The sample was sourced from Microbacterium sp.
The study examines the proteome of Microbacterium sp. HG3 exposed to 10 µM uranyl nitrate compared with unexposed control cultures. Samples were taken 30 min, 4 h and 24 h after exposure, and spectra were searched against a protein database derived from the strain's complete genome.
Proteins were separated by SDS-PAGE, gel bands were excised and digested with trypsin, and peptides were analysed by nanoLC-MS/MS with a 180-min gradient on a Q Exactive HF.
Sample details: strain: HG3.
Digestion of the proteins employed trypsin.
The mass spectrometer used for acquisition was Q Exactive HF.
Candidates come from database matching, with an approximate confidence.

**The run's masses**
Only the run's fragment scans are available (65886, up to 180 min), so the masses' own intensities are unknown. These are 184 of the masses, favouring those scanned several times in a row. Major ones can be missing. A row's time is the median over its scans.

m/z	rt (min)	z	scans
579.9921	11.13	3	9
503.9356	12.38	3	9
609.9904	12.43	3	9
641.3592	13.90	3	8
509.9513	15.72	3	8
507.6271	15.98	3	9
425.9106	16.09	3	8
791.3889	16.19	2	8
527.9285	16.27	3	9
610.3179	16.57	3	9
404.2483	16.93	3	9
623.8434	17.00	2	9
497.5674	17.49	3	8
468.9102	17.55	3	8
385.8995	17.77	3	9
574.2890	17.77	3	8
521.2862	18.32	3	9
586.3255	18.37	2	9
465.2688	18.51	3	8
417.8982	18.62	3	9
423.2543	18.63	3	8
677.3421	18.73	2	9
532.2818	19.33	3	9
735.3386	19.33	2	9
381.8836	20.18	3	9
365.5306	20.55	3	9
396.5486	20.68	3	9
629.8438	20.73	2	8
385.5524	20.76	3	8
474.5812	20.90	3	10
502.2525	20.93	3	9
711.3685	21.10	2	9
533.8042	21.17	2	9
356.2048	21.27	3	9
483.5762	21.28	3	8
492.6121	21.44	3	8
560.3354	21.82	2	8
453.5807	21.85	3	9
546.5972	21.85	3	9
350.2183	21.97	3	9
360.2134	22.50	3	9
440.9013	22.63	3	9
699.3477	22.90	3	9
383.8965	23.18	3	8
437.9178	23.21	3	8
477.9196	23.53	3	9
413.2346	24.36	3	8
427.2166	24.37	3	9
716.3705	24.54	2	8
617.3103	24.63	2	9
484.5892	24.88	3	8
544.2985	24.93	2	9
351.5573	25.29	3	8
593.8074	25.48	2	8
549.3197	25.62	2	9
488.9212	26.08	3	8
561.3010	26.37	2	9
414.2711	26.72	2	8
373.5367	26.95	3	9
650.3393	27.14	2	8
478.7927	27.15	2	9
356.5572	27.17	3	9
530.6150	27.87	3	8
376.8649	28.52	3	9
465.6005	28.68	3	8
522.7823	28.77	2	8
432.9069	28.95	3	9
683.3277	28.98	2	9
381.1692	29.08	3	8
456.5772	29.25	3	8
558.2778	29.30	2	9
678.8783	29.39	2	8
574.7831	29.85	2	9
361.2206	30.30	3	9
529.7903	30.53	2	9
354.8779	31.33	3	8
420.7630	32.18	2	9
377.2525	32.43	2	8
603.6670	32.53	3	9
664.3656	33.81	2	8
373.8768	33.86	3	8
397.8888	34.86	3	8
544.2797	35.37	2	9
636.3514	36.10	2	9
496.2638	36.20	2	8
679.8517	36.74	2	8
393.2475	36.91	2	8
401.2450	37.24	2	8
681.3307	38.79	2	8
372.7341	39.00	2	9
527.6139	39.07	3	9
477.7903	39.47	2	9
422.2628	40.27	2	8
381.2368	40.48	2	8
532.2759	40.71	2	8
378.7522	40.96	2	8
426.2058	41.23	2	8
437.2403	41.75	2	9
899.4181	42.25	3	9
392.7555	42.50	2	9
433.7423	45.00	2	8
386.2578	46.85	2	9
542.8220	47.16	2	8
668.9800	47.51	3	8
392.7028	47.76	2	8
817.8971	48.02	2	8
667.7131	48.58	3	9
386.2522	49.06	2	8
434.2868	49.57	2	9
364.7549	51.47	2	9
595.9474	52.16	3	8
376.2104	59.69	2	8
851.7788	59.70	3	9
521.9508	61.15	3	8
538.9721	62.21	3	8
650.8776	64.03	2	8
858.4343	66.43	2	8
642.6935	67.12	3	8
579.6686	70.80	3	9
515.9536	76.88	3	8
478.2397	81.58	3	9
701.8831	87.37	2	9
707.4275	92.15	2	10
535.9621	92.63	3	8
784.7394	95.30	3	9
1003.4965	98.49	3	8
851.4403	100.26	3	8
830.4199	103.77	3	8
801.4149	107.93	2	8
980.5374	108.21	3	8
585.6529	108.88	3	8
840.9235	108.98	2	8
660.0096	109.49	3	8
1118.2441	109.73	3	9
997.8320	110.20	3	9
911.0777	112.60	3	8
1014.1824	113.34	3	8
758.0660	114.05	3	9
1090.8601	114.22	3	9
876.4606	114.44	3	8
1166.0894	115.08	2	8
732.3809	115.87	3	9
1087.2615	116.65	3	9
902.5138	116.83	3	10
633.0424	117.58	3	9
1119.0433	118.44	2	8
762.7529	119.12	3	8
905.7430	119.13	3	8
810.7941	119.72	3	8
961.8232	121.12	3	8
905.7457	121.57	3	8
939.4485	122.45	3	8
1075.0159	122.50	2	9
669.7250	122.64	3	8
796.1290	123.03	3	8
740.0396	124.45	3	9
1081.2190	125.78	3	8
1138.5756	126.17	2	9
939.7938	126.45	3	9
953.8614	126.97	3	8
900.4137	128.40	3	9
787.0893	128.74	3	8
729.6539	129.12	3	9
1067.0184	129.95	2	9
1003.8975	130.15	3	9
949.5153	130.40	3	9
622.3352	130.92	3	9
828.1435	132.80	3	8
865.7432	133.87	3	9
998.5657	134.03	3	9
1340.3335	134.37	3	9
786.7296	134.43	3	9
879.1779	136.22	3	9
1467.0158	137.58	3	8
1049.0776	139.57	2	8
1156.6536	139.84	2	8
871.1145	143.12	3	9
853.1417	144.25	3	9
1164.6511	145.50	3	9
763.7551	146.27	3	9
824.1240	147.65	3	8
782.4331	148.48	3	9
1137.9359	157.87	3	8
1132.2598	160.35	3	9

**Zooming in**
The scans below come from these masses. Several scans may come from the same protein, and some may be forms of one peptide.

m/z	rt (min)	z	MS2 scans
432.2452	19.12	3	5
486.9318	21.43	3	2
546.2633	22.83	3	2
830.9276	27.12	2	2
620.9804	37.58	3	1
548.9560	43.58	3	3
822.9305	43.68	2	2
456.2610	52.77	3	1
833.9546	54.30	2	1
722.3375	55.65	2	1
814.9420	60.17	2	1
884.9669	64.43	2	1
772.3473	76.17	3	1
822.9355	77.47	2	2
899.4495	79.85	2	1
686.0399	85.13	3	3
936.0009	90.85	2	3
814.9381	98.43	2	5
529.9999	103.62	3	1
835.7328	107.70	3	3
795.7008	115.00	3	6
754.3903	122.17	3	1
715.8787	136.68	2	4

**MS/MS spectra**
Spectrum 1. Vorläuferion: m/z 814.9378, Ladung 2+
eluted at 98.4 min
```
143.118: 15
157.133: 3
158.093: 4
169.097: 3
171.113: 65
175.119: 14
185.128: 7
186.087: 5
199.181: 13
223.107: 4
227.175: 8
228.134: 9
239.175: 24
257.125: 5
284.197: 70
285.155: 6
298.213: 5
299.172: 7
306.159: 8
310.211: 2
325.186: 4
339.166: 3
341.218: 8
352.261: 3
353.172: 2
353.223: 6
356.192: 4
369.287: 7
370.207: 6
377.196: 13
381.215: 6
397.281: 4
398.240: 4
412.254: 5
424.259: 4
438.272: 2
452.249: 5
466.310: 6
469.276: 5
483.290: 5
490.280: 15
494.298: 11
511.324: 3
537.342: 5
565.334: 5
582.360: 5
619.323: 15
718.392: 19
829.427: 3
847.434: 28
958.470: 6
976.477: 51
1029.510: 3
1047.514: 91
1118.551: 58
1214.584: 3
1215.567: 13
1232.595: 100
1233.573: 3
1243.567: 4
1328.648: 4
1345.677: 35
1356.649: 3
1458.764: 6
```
Proposed sequence: VALLNAAEEVELAMR (99%)
Explained peaks:
y11+	1232.595
y9+	1047.514
b3+	284.197
b2+	171.113
y10+	1118.551
y8+	976.477
y12+	1345.677
y7+	847.434
y6+	718.392
a2+	143.118
y4+	490.280
y5+	619.323
y1+	175.119
y11-NH3+	1215.567
y3+	377.196
int(LL-CO)	199.181
b5-NH3+	494.298
int(LN)	228.134
y2+	306.159
int(LLN)	341.218
int(LL)	227.175
int(AL)	185.128
int(LNA)	299.172
a4+	369.287
int(LNAA)	370.207
y13+	1458.764
y8-H2O+	958.470
b6-NH3+	565.334
b6+	582.360
int(ALL)	298.213
int(NA)	186.087
int(NAA)	257.125
int(ALLN)	412.254
y12-NH3+	1328.648
y1-NH3+	158.093
b4+	397.281
int(AL-CO)	157.133
b5+	511.324
y9-H2O+	1029.510
y11-H2O+	1214.584
y7-H2O+	829.427

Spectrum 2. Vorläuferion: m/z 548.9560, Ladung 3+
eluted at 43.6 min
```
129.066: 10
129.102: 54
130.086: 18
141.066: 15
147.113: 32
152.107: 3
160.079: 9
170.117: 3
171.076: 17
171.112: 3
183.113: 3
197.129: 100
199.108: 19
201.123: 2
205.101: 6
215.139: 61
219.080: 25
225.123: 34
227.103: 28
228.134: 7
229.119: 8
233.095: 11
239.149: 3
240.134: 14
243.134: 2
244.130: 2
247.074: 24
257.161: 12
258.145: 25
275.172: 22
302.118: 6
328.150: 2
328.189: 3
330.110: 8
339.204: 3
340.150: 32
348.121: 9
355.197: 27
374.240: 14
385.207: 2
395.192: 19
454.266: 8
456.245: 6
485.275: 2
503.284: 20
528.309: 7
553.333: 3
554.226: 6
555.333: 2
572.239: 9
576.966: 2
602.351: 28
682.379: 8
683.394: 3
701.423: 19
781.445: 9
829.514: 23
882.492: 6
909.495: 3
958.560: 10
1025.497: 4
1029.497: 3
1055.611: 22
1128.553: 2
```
Proposed sequence: ELDMTPEKVVEVQK (99%)
Explained peaks:
a2+	215.139
y1-H2O+	129.102
b2-H2O+	225.123
y1+	147.113
b3-H2O+	340.150
int(PE)	227.103
y5+	602.351
int(PEK)	355.197
y2-NH3+	258.145
int(DM-CO)	219.080
int(DM)	247.074
y7+	829.514
y2+	275.172
y9+	1055.611
y4+	503.284
y6+	701.423
int(TP)	199.108
y1-NH3+	130.086
y3+	374.240
y2-H2O+	257.161
int(MT)	233.095
y8+	958.560
int(DMT)	348.121
b5-H2O+	572.239
int(PEKV)	454.266
int(LD)	229.119
int(PEKVVE)	682.379
int(DMT-H2O)	330.110
int(VQ)	228.134
y9++	528.309
int(MT-CO)	205.101
int(TPEK)	456.245
b9-H2O+	1025.497
int(TP-CO)	171.112
int(VVE)	328.189
int(PEKVV)	553.333
y4-H2O+	485.275
int(TPE)	328.150
int(LD-CO)	201.123
b2+	243.134

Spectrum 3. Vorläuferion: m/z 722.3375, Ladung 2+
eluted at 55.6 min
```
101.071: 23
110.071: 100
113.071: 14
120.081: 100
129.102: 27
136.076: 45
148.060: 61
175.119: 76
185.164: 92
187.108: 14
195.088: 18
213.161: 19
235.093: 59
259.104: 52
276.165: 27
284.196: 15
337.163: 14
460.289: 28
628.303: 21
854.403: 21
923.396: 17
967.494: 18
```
Proposed sequence: no confident match

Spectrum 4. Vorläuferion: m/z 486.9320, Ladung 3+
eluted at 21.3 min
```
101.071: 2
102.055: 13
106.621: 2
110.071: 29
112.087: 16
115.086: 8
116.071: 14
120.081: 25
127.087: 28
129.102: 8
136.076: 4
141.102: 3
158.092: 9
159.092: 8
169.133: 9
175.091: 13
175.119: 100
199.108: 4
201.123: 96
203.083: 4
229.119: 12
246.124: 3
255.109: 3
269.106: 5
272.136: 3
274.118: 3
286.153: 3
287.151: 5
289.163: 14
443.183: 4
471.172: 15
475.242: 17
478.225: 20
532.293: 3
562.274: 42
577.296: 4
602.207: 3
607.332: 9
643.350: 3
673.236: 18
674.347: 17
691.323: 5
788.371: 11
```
Proposed sequence: DLFRPRPVSTDR (99%)
Explained peaks:
y1+	175.119
a2+	201.123
imm F	120.081
y4+	478.225
y6+	674.347
imm R-NH3	112.087
b2+	229.119
y10-NH3++	607.332
y1-NH3+	158.092
y5+	577.296
b4+	532.293
y2-H2O+	272.136

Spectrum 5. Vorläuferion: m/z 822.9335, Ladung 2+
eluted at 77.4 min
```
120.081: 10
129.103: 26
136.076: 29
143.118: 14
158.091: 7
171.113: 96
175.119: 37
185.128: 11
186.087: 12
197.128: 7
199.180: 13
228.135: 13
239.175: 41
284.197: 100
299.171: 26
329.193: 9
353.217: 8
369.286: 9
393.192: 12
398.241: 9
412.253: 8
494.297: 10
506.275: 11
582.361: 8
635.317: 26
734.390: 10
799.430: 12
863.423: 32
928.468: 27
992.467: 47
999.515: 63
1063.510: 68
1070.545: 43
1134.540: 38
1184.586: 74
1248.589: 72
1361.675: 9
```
Against scan 1, this peptide measures about 15.99 Da heavier. Recurring here: that scan's b2+, b3+, b6+ and y1+. Moved by the same mass: that scan's y3+ to 393.192, y4+ to 506.275, y5+ to 635.317, y6+ to 734.390, y7+ to 863.423.
Proposed sequence: VALLNAAEEVELAM[Oxidation]R (99%)
Explained peaks:
b3+	284.197
b2+	171.113
y11-CH4SO+	1184.586
y11+	1248.589
y9+	1063.510
y9-CH4SO+	999.515
y8+	992.467
y10-CH4SO+	1070.545
y10+	1134.540
y1+	175.119
y7+	863.423
y8-CH4SO+	928.468
int(LNA)	299.171
y5+	635.317
a2+	143.118
int(LN)	228.135
y3+	393.192
y7-CH4SO+	799.430
int(NA)	186.087
y4+	506.275
int(AL)	185.128
y6+	734.390
b5-NH3+	494.297
y3-CH4SO+	329.193
y12+	1361.675
b6+	582.361
int(ALLN)	412.253
y1-NH3+	158.091

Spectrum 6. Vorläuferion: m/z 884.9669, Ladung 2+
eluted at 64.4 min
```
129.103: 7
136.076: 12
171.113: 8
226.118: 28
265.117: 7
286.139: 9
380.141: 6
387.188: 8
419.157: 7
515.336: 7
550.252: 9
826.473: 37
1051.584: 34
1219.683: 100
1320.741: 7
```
Proposed sequence: GLDYTPAPQPVDLQVR (90%)
Explained peaks:
y11+	1219.683
y7+	826.473
y9+	1051.584
int(PQ)	226.118
imm Y	136.076
b5+	550.252
b3+	286.139
b2+	171.113
y4+	515.336
y12+	1320.741
int(YT)	265.117

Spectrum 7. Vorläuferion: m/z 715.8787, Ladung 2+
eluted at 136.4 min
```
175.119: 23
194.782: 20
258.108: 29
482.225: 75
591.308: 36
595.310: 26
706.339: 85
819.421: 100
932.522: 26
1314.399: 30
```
Proposed sequence: QLEQLLDSLSER (99%)
Explained peaks:
y7+	819.421
y6+	706.339
b4-NH3+	482.225
y5+	591.308
int(EQ)	258.108
y10++	595.310
y8+	932.522
y1+	175.119

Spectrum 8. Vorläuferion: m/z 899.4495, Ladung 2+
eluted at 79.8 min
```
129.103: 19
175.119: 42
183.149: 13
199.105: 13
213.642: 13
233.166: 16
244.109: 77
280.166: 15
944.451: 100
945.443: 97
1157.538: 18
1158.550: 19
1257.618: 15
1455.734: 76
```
Proposed sequence: GWVPTVN[Deamidated]VPGPQMAGMR (50%); or GWVPTVNVPGPQMAGMR at M+1 (30%); or GWVPTVNVPGPQ[Deamidated]MAGMR (5%); or other (15%)
Explained peaks (best match):
y9+	944.451
b2+	244.109
y14+	1455.734
y1+	175.119
y11+	1158.550
y12+	1257.618

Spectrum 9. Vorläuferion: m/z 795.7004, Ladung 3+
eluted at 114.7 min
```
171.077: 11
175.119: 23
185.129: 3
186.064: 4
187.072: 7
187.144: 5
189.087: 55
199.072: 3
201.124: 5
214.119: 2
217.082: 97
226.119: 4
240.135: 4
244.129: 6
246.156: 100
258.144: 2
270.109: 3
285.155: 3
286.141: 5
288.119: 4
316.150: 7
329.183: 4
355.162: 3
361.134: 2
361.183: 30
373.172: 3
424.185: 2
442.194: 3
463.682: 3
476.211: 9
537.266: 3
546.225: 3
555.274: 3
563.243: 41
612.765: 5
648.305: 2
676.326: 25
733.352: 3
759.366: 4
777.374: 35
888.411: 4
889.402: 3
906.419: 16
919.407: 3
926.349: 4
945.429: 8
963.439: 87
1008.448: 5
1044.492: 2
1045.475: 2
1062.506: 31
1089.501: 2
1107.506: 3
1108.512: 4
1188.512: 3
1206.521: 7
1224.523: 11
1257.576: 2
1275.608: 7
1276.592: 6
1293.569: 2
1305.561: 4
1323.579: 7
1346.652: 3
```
Proposed sequence: no reliable match

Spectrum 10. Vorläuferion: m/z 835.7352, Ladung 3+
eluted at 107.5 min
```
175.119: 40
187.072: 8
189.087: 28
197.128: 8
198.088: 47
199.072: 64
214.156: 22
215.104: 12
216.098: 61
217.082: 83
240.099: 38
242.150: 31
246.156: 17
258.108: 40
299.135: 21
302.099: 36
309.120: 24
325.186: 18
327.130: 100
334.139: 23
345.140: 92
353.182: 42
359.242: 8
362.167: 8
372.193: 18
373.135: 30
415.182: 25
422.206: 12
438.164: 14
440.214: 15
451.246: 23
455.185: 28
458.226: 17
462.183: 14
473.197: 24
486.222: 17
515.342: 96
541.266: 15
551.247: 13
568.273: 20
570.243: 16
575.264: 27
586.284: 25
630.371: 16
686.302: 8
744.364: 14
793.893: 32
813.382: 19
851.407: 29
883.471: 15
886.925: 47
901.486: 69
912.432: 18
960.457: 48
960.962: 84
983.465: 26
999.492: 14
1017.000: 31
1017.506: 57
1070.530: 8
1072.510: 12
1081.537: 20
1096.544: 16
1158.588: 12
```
Proposed sequence: GASEQLFADVEAEAADAAEDLRAR (99%)
Explained peaks:
b4-H2O+	327.130
y4+	515.342
b4+	345.140
y18++ 13C	960.962
int(SE)	217.082
y8+	901.486
int(SE-H2O)	199.072
b3+	216.098
y19++ 13C	1017.506
y18++	960.457
y17++	886.925
b3-H2O+	198.088
y1+	175.119
int(EQ)	258.108
int(EQ-H2O)	240.099
y15++	793.893
y19++	1017.000
int(QL)	242.150
y16++	851.407
int(SE-CO)	189.087
b5-H2O+	455.185
int(ADVE)	415.182
b6+	586.284
b5+	473.197
int(FAD)	334.139
y8++	451.246
int(QL-CO)	214.156
b6-H2O+	568.273
y2+	246.156
int(SEQL)	458.226
y5+	630.371
y8-H2O+	883.471
y9-NH3+	999.492
y14++	744.364
y11+	1158.588
y20-NH3++	1072.510
int(DV)	215.104
y10-NH3+	1070.530
int(AD)	187.072

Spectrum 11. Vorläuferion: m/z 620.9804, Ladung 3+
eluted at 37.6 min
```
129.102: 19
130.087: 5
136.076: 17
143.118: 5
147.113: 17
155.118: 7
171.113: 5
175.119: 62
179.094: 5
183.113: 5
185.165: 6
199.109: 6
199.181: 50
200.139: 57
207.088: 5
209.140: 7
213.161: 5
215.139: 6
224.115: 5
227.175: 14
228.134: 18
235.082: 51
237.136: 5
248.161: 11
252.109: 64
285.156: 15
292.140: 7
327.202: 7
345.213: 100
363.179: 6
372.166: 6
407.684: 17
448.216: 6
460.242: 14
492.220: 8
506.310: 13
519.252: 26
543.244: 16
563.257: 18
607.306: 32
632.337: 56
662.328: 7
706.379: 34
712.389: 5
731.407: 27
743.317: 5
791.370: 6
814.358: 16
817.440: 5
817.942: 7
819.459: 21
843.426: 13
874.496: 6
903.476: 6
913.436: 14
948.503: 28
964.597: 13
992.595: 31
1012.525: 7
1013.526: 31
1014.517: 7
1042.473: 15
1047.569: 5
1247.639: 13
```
Proposed sequence: NHPGHAEAVEIVFDPTK (99%)
Explained peaks:
y3+	345.213
b2+	252.109
b2-NH3+	235.082
y6+	706.379
y5+	607.306
y8+	948.503
y7+	819.459
y1-H2O+	129.102
int(PGHAEA)	563.257
y1+	147.113
b8++	407.684
b8+	814.358
b5+	543.244
b10+	1042.473
y4+	460.242
b9+	913.436
y11+	1247.639
y2+	248.161
int(PGHAE)	492.220
y3-H2O+	327.202
int(HPG)	292.140
b9-H2O++	448.216
int(IV-CO)	185.165
int(PT)	199.109
int(PGHA)	363.179
b7++	372.166
y1-NH3+	130.087
int(AV-CO)	143.118
int(AV)	171.113
b7+	743.317
int(IV)	213.161
a2+	224.115
y9+	1047.569
Another precursor seems to contribute: ILGEGRPLGVHVIASADR (3+, m/z 620.69): y1+ 175.119, b2+ 227.175, y5+ 519.252, y6+ 632.337, y7+ 731.407, b10+ 992.595

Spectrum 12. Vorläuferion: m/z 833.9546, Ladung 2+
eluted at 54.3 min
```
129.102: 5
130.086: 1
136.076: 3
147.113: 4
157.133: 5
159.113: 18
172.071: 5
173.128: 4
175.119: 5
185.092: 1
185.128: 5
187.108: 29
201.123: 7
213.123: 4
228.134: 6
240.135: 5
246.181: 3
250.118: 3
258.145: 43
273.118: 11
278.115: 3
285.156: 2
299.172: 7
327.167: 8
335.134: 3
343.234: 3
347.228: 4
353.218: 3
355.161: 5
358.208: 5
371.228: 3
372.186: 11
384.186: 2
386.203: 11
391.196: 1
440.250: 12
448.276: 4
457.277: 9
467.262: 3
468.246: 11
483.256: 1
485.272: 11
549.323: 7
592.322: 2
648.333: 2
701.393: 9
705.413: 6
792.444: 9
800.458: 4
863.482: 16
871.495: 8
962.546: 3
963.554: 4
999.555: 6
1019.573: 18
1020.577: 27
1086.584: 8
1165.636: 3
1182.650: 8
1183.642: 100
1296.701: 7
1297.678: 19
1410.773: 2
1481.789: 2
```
Proposed sequence: SVALNYGVASGVTTTVK (99%)
Explained peaks:
b3+	258.145
b2+	187.108
y11+	1019.573
a2+	159.113
y9+	863.482
b5+	485.272
b5-NH3+	468.246
y8+	792.444
a5+	457.277
int(ALN)	299.172
y5+	549.323
int(GVA)	228.134
y7+	705.413
y1-H2O+	129.102
b3-H2O+	240.135
y1+	147.113
y3+	347.228
y4+	448.276
b4+	371.228
a4+	343.234
imm Y	136.076
y2+	246.181
int(NYG)	335.134
b5-H2O+	467.262
y10+	962.546
b4-H2O+	353.218
b6+	648.333
y1-NH3+	130.086
int(LNY)	391.196
Another precursor seems to contribute: VTGNLPSGAAVGEQLVR (2+, m/z 834.46): y1+ 175.119, b2+ 201.123, b4+ 372.186, y6+ 701.393, y7+ 800.458, y8+ 871.495, y10+ 999.555, y11+ 1086.584, y12+ 1183.642, y14+ 1410.773

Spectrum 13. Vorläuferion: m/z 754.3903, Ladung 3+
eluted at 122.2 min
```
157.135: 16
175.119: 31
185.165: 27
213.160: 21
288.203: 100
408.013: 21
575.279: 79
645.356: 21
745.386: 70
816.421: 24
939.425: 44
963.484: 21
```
Proposed sequence: VLPPDVSESINFFAAVGDDIR (90%)
Explained peaks:
y2+	288.203
y5+	575.279
y7+	745.386
y1+	175.119
a2+	185.165
y8+	816.421
y9+	963.484
b2+	213.160

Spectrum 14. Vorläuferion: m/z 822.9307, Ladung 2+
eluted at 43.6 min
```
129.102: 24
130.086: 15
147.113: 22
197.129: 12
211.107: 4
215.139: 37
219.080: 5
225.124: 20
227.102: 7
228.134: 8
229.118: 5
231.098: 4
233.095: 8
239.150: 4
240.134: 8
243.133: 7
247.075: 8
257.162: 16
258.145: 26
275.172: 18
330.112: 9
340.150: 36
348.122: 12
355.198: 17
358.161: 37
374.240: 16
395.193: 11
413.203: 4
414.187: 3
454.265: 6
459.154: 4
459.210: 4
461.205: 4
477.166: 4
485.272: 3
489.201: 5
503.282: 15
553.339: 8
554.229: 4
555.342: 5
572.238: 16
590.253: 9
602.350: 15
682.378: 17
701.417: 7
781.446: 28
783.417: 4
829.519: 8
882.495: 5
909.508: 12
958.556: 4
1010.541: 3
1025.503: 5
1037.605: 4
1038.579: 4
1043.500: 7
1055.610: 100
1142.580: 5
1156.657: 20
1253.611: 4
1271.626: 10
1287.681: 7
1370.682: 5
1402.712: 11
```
Same neutral mass as scan 2, in a different charge state and at about the same time. Shared peaks include scan 2's y2+, y3+, y4+, y5+, y6+, y7+, y8+ and y9+.
Proposed sequence: ELDMTPEKVVEVQK (99%)
Explained peaks:
y9+	1055.610
b3+	358.161
a2+	215.139
b3-H2O+	340.150
y2-NH3+	258.145
y1-H2O+	129.102
y1+	147.113
y10+	1156.657
b2-H2O+	225.124
y2+	275.172
int(PEK)	355.198
int(PEKVVE)	682.378
y2-H2O+	257.162
y3+	374.240
b5-H2O+	572.238
y1-NH3+	130.086
y5+	602.350
y4+	503.282
int(DMT)	348.122
y12+	1402.712
b11+	1271.626
int(DMT-H2O)	330.112
b5+	590.253
int(DM)	247.075
y7+	829.519
int(VQ)	228.134
int(MT)	233.095
int(PE)	227.102
b2+	243.133
b9+	1043.500
y6+	701.417
y11+	1287.681
int(PEKV)	454.265
b10+	1142.580
b12+	1370.682
int(DM-CO)	219.080
b9-H2O+	1025.503
b4+	489.201
int(LD)	229.118
y9-NH3+	1038.579
y8+	958.556
b11-H2O+	1253.611
a4+	461.205
y9-H2O+	1037.605
y4-H2O+	485.272

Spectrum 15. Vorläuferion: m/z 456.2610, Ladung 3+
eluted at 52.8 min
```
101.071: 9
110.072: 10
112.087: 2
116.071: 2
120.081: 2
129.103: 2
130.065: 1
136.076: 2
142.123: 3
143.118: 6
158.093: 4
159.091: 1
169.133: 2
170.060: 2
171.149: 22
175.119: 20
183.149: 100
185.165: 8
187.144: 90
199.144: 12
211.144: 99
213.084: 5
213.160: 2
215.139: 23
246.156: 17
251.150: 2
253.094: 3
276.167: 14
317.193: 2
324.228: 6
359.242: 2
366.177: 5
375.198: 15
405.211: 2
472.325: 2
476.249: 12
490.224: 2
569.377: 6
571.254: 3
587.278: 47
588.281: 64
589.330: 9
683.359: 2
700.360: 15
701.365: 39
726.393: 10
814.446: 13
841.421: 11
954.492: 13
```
Proposed sequence: TLVVLDHLAETR (99%)
Explained peaks:
a2+	187.144
b2+	215.139
y1+	175.119
y2+	276.167
y8+	954.492
y4+	476.249
y7+	841.421
imm H	110.072
y6+	726.393
y5+	589.330
int(LDH)	366.177
y1-NH3+	158.093
imm R-NH3	112.087
y3+	405.211

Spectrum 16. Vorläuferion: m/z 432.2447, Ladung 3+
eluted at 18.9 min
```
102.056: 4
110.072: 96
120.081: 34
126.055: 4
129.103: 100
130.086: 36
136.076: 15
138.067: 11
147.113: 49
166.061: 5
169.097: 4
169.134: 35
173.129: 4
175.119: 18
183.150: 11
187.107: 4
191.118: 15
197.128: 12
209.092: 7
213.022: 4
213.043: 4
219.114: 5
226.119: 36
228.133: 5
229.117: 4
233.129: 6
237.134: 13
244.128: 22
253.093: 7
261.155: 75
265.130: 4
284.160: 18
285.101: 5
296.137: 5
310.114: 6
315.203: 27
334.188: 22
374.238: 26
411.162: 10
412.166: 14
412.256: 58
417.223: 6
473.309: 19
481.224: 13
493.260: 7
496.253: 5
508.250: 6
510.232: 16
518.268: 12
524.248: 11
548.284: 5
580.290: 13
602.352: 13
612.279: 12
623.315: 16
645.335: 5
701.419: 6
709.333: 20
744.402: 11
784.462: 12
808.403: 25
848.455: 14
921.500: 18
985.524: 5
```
Proposed sequence: IPVHM[Oxidation]VEVINK (99%)
Explained peaks:
y1-H2O+	129.103
imm H	110.072
y2+	261.155
y1+	147.113
y1-NH3+	130.086
y3+	374.238
int(PVH)	334.188
y2-NH3+	244.128
int(PVHM[Oxidation]VE)	709.333
y4+	473.309
y7+	848.455
int(PVHM[Oxidation]V)	580.290
y5+	602.352
int(PVHM[Oxidation])	481.224
y7-CH4SO+	784.462
a2+	183.150
y8++	493.260
y6+	701.419
y8+	985.524
imm E	102.056

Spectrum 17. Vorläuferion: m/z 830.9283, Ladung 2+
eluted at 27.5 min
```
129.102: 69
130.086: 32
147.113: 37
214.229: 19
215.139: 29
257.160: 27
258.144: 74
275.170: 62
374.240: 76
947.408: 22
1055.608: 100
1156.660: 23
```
Compared with scan 14, the neutral mass is about 16.00 Da heavier. The peaks in common include that scan's y1+, y2+, y3+, y9+ and y10+.
Proposed sequence: ELDM[Oxidation]TPEKVVEVQK (90%)
Explained peaks:
y9+	1055.608
y3+	374.240
y2-NH3+	258.144
y1-H2O+	129.102
y2+	275.170
y1+	147.113
y1-NH3+	130.086
a2+	215.139
y2-H2O+	257.160
y10+	1156.660

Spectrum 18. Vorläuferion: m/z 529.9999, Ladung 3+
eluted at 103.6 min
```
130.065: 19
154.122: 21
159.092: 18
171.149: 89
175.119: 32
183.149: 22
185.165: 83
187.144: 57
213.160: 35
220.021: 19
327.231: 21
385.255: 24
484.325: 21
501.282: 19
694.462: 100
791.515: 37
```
Proposed sequence: VLTIAADLPPLVPLR (90%)
Explained peaks:
y6+	694.462
a2+	185.165
y7+	791.515
b2+	213.160
y1+	175.119
y3+	385.255
y4+	484.325

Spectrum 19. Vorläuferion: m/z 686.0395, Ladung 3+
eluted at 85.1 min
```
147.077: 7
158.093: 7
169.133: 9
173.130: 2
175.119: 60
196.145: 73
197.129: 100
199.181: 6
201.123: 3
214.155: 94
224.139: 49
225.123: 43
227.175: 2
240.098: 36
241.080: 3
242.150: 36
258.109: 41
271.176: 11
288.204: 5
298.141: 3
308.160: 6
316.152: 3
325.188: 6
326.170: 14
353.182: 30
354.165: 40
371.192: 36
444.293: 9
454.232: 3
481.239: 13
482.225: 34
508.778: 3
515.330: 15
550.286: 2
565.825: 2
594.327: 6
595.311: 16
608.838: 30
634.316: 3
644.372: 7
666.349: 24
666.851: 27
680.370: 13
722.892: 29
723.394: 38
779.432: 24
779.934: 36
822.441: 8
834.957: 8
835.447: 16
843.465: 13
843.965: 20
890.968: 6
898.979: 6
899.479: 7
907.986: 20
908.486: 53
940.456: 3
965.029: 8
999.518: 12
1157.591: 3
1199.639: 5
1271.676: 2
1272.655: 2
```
Proposed sequence: QLEQLLDSLSEREAGVIR (99%)
Explained peaks:
a2+	214.155
y1+	175.119
b2-H2O+	224.139
b2-NH3+	225.123
int(EQ)	258.109
b3-NH3+	354.165
y13++ 13C	723.394
int(EQ-H2O)	240.098
y14++ 13C	779.934
b2+	242.150
b3+	371.192
b4-NH3+	482.225
b3-H2O+	353.182
y11++	608.838
y13++	722.892
y12++ 13C	666.851
y12++	666.349
y14++	779.432
y16++	907.986
y15++ 13C	843.965
b5-NH3+	595.311
y5+	515.330
prec-NH3+++	680.370
b4-H2O+	481.239
y15++	843.465
y9-NH3+	999.518
y2-NH3+	271.176
y4+	444.293
y15-NH3++	834.957
b7-H2O+	822.441
y6+	644.372
y16-NH3++	899.479
y1-NH3+	158.093
y16-H2O++	898.979
b5-H2O+	594.327
int(LL-CO)	199.181
y11-NH3+	1199.639
y2+	288.204
y9++	508.778
int(LDS)	316.152
int(LDS-H2O)	298.141
int(SL)	201.123
int(LL)	227.175
int(SL-CO)	173.130

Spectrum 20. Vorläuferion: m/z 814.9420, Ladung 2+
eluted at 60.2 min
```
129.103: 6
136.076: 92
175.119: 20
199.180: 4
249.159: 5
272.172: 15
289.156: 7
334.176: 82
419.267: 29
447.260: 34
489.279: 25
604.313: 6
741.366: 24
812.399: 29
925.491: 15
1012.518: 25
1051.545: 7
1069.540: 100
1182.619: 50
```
Proposed sequence: IGYLIGSLAHDSINR (99%)
Explained peaks:
y10+	1069.540
imm Y	136.076
b3+	334.176
y11+	1182.619
b4+	447.260
y7+	812.399
a4+	419.267
y4+	489.279
y9+	1012.518
y6+	741.366
y1+	175.119
y8+	925.491

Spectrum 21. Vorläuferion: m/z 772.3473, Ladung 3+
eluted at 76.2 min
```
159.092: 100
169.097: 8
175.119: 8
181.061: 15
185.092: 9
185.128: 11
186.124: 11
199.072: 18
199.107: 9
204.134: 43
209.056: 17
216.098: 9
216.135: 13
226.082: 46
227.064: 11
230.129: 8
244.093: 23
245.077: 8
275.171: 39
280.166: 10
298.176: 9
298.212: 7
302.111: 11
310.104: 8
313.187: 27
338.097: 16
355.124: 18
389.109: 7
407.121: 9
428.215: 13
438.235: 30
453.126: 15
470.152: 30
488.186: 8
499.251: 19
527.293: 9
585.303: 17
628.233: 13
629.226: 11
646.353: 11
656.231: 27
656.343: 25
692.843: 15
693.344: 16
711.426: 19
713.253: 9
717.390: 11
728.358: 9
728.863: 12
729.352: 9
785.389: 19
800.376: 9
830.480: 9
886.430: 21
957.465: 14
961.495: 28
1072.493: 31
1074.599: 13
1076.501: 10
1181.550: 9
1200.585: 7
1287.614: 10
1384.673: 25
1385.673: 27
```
Proposed sequence: ENEDWWAPSKDATEAFYAGK (99%)
Explained peaks:
imm W	159.092
b2-H2O+	226.082
y2+	204.134
y3+	275.171
y10+	1072.493
y4+	438.235
b4-H2O+	470.152
int(PSK)	313.187
y13+ 13C	1385.673
b5-H2O+	656.231
y13+	1384.673
y6+	656.343
b2+	244.093
y8+	886.430
y7+	785.389
int(PSKDA)	499.251
b3-H2O+	355.124
y5+	585.303
y13++ 13C	693.344
y13++	692.843
y9+	957.465
int(PSKD)	428.215
int(SK)	216.135
y14++ 13C	728.863
int(DW)	302.111
b2-NH3+	227.064
y2-H2O+	186.124
y12+	1287.614
int(PS)	185.092
y14++	728.358
a2+	216.098
int(ED)	245.077
int(AP)	169.097
y11+	1200.585

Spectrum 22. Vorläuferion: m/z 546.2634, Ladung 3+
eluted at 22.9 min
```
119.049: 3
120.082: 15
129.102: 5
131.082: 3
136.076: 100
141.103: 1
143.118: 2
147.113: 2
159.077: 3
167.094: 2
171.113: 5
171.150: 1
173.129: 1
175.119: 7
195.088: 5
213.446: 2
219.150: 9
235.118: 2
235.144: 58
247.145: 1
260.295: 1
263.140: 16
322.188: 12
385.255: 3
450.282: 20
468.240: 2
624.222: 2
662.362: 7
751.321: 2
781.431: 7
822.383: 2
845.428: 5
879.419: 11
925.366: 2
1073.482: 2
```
Proposed sequence: YVVAMGHGC[Carbamidomethyl]PDFRK (99%)
Explained peaks:
imm Y	136.076
a2+	235.144
y3+	450.282
b2+	263.140
imm F	120.082
y7+	879.419
y5+	662.362
y1-H2O+	129.102
int(VA)	171.113
int(GH)	195.088
int(GH-CO)	167.094
y1+	147.113
y9+	1073.482
int(VA-CO)	143.118
y6+	822.383

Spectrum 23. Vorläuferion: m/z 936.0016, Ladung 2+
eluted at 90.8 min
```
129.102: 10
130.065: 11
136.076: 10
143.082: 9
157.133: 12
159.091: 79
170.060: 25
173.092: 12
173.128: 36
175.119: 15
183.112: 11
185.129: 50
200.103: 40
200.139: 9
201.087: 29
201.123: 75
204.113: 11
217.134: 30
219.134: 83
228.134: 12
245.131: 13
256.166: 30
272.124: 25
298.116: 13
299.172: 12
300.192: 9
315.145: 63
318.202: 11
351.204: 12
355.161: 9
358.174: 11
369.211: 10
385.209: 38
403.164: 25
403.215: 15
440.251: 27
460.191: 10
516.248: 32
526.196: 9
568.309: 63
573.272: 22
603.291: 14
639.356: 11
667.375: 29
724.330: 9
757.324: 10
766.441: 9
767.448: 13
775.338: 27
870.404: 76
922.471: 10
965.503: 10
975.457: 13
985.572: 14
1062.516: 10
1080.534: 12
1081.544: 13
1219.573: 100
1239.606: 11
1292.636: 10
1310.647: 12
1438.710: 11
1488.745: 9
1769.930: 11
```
Proposed sequence: no peptide assigned

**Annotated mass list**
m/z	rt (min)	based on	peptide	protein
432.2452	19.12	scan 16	IPVHM[Oxidation]VEVINK	RNA polymerase sigma factor (A0ACD4BAZ8)
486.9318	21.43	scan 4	DLFRPRPVSTDR	-
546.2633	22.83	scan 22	YVVAMGHGC[Carbamidomethyl]PDFRK	-
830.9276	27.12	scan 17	ELDM[Oxidation]TPEKVVEVQK	RNA polymerase sigma factor (A0ACD4BAZ8)
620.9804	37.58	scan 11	NHPGHAEAVEIVFDPTK	-
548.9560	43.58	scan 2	ELDMTPEKVVEVQK	RNA polymerase sigma factor (A0ACD4BAZ8)
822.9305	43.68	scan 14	ELDMTPEKVVEVQK	RNA polymerase sigma factor (A0ACD4BAZ8)
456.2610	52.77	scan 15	TLVVLDHLAETR	-
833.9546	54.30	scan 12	SVALNYGVASGVTTTVK	-
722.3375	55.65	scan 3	unassigned	-
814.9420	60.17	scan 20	IGYLIGSLAHDSINR	-
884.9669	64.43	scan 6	GLDYTPAPQPVDLQVR	-
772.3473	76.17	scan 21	ENEDWWAPSKDATEAFYAGK	-
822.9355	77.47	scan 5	VALLNAAEEVELAM[Oxidation]R	RNA polymerase sigma factor (A0ACD4BAZ8)
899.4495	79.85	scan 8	GWVPTVN[Deamidated]VPGPQMAGMR (uncertain)	-
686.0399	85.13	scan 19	QLEQLLDSLSEREAGVIR	RNA polymerase sigma factor (A0ACD4BAZ8)
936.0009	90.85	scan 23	unassigned	-
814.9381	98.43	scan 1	VALLNAAEEVELAMR	RNA polymerase sigma factor (A0ACD4BAZ8)
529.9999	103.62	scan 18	VLTIAADLPPLVPLR	-
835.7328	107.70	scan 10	GASEQLFADVEAEAADAAEDLRAR	-
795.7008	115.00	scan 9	unassigned	-
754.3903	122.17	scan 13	VLPPDVSESINFFAAVGDDIR	-
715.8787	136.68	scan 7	QLEQLLDSLSER	RNA polymerase sigma factor (A0ACD4BAZ8)

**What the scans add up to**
- Scans 1, 2, 5, 7, 14, 16, 17 and 19: 5 peptides of RNA polymerase sigma factor (NMQ05_08380, A0ACD4BAZ8, Microbacterium maritypicum). These scans cover residues 124-138, 252-262, 286-299 and 343-360 of its 412 residues.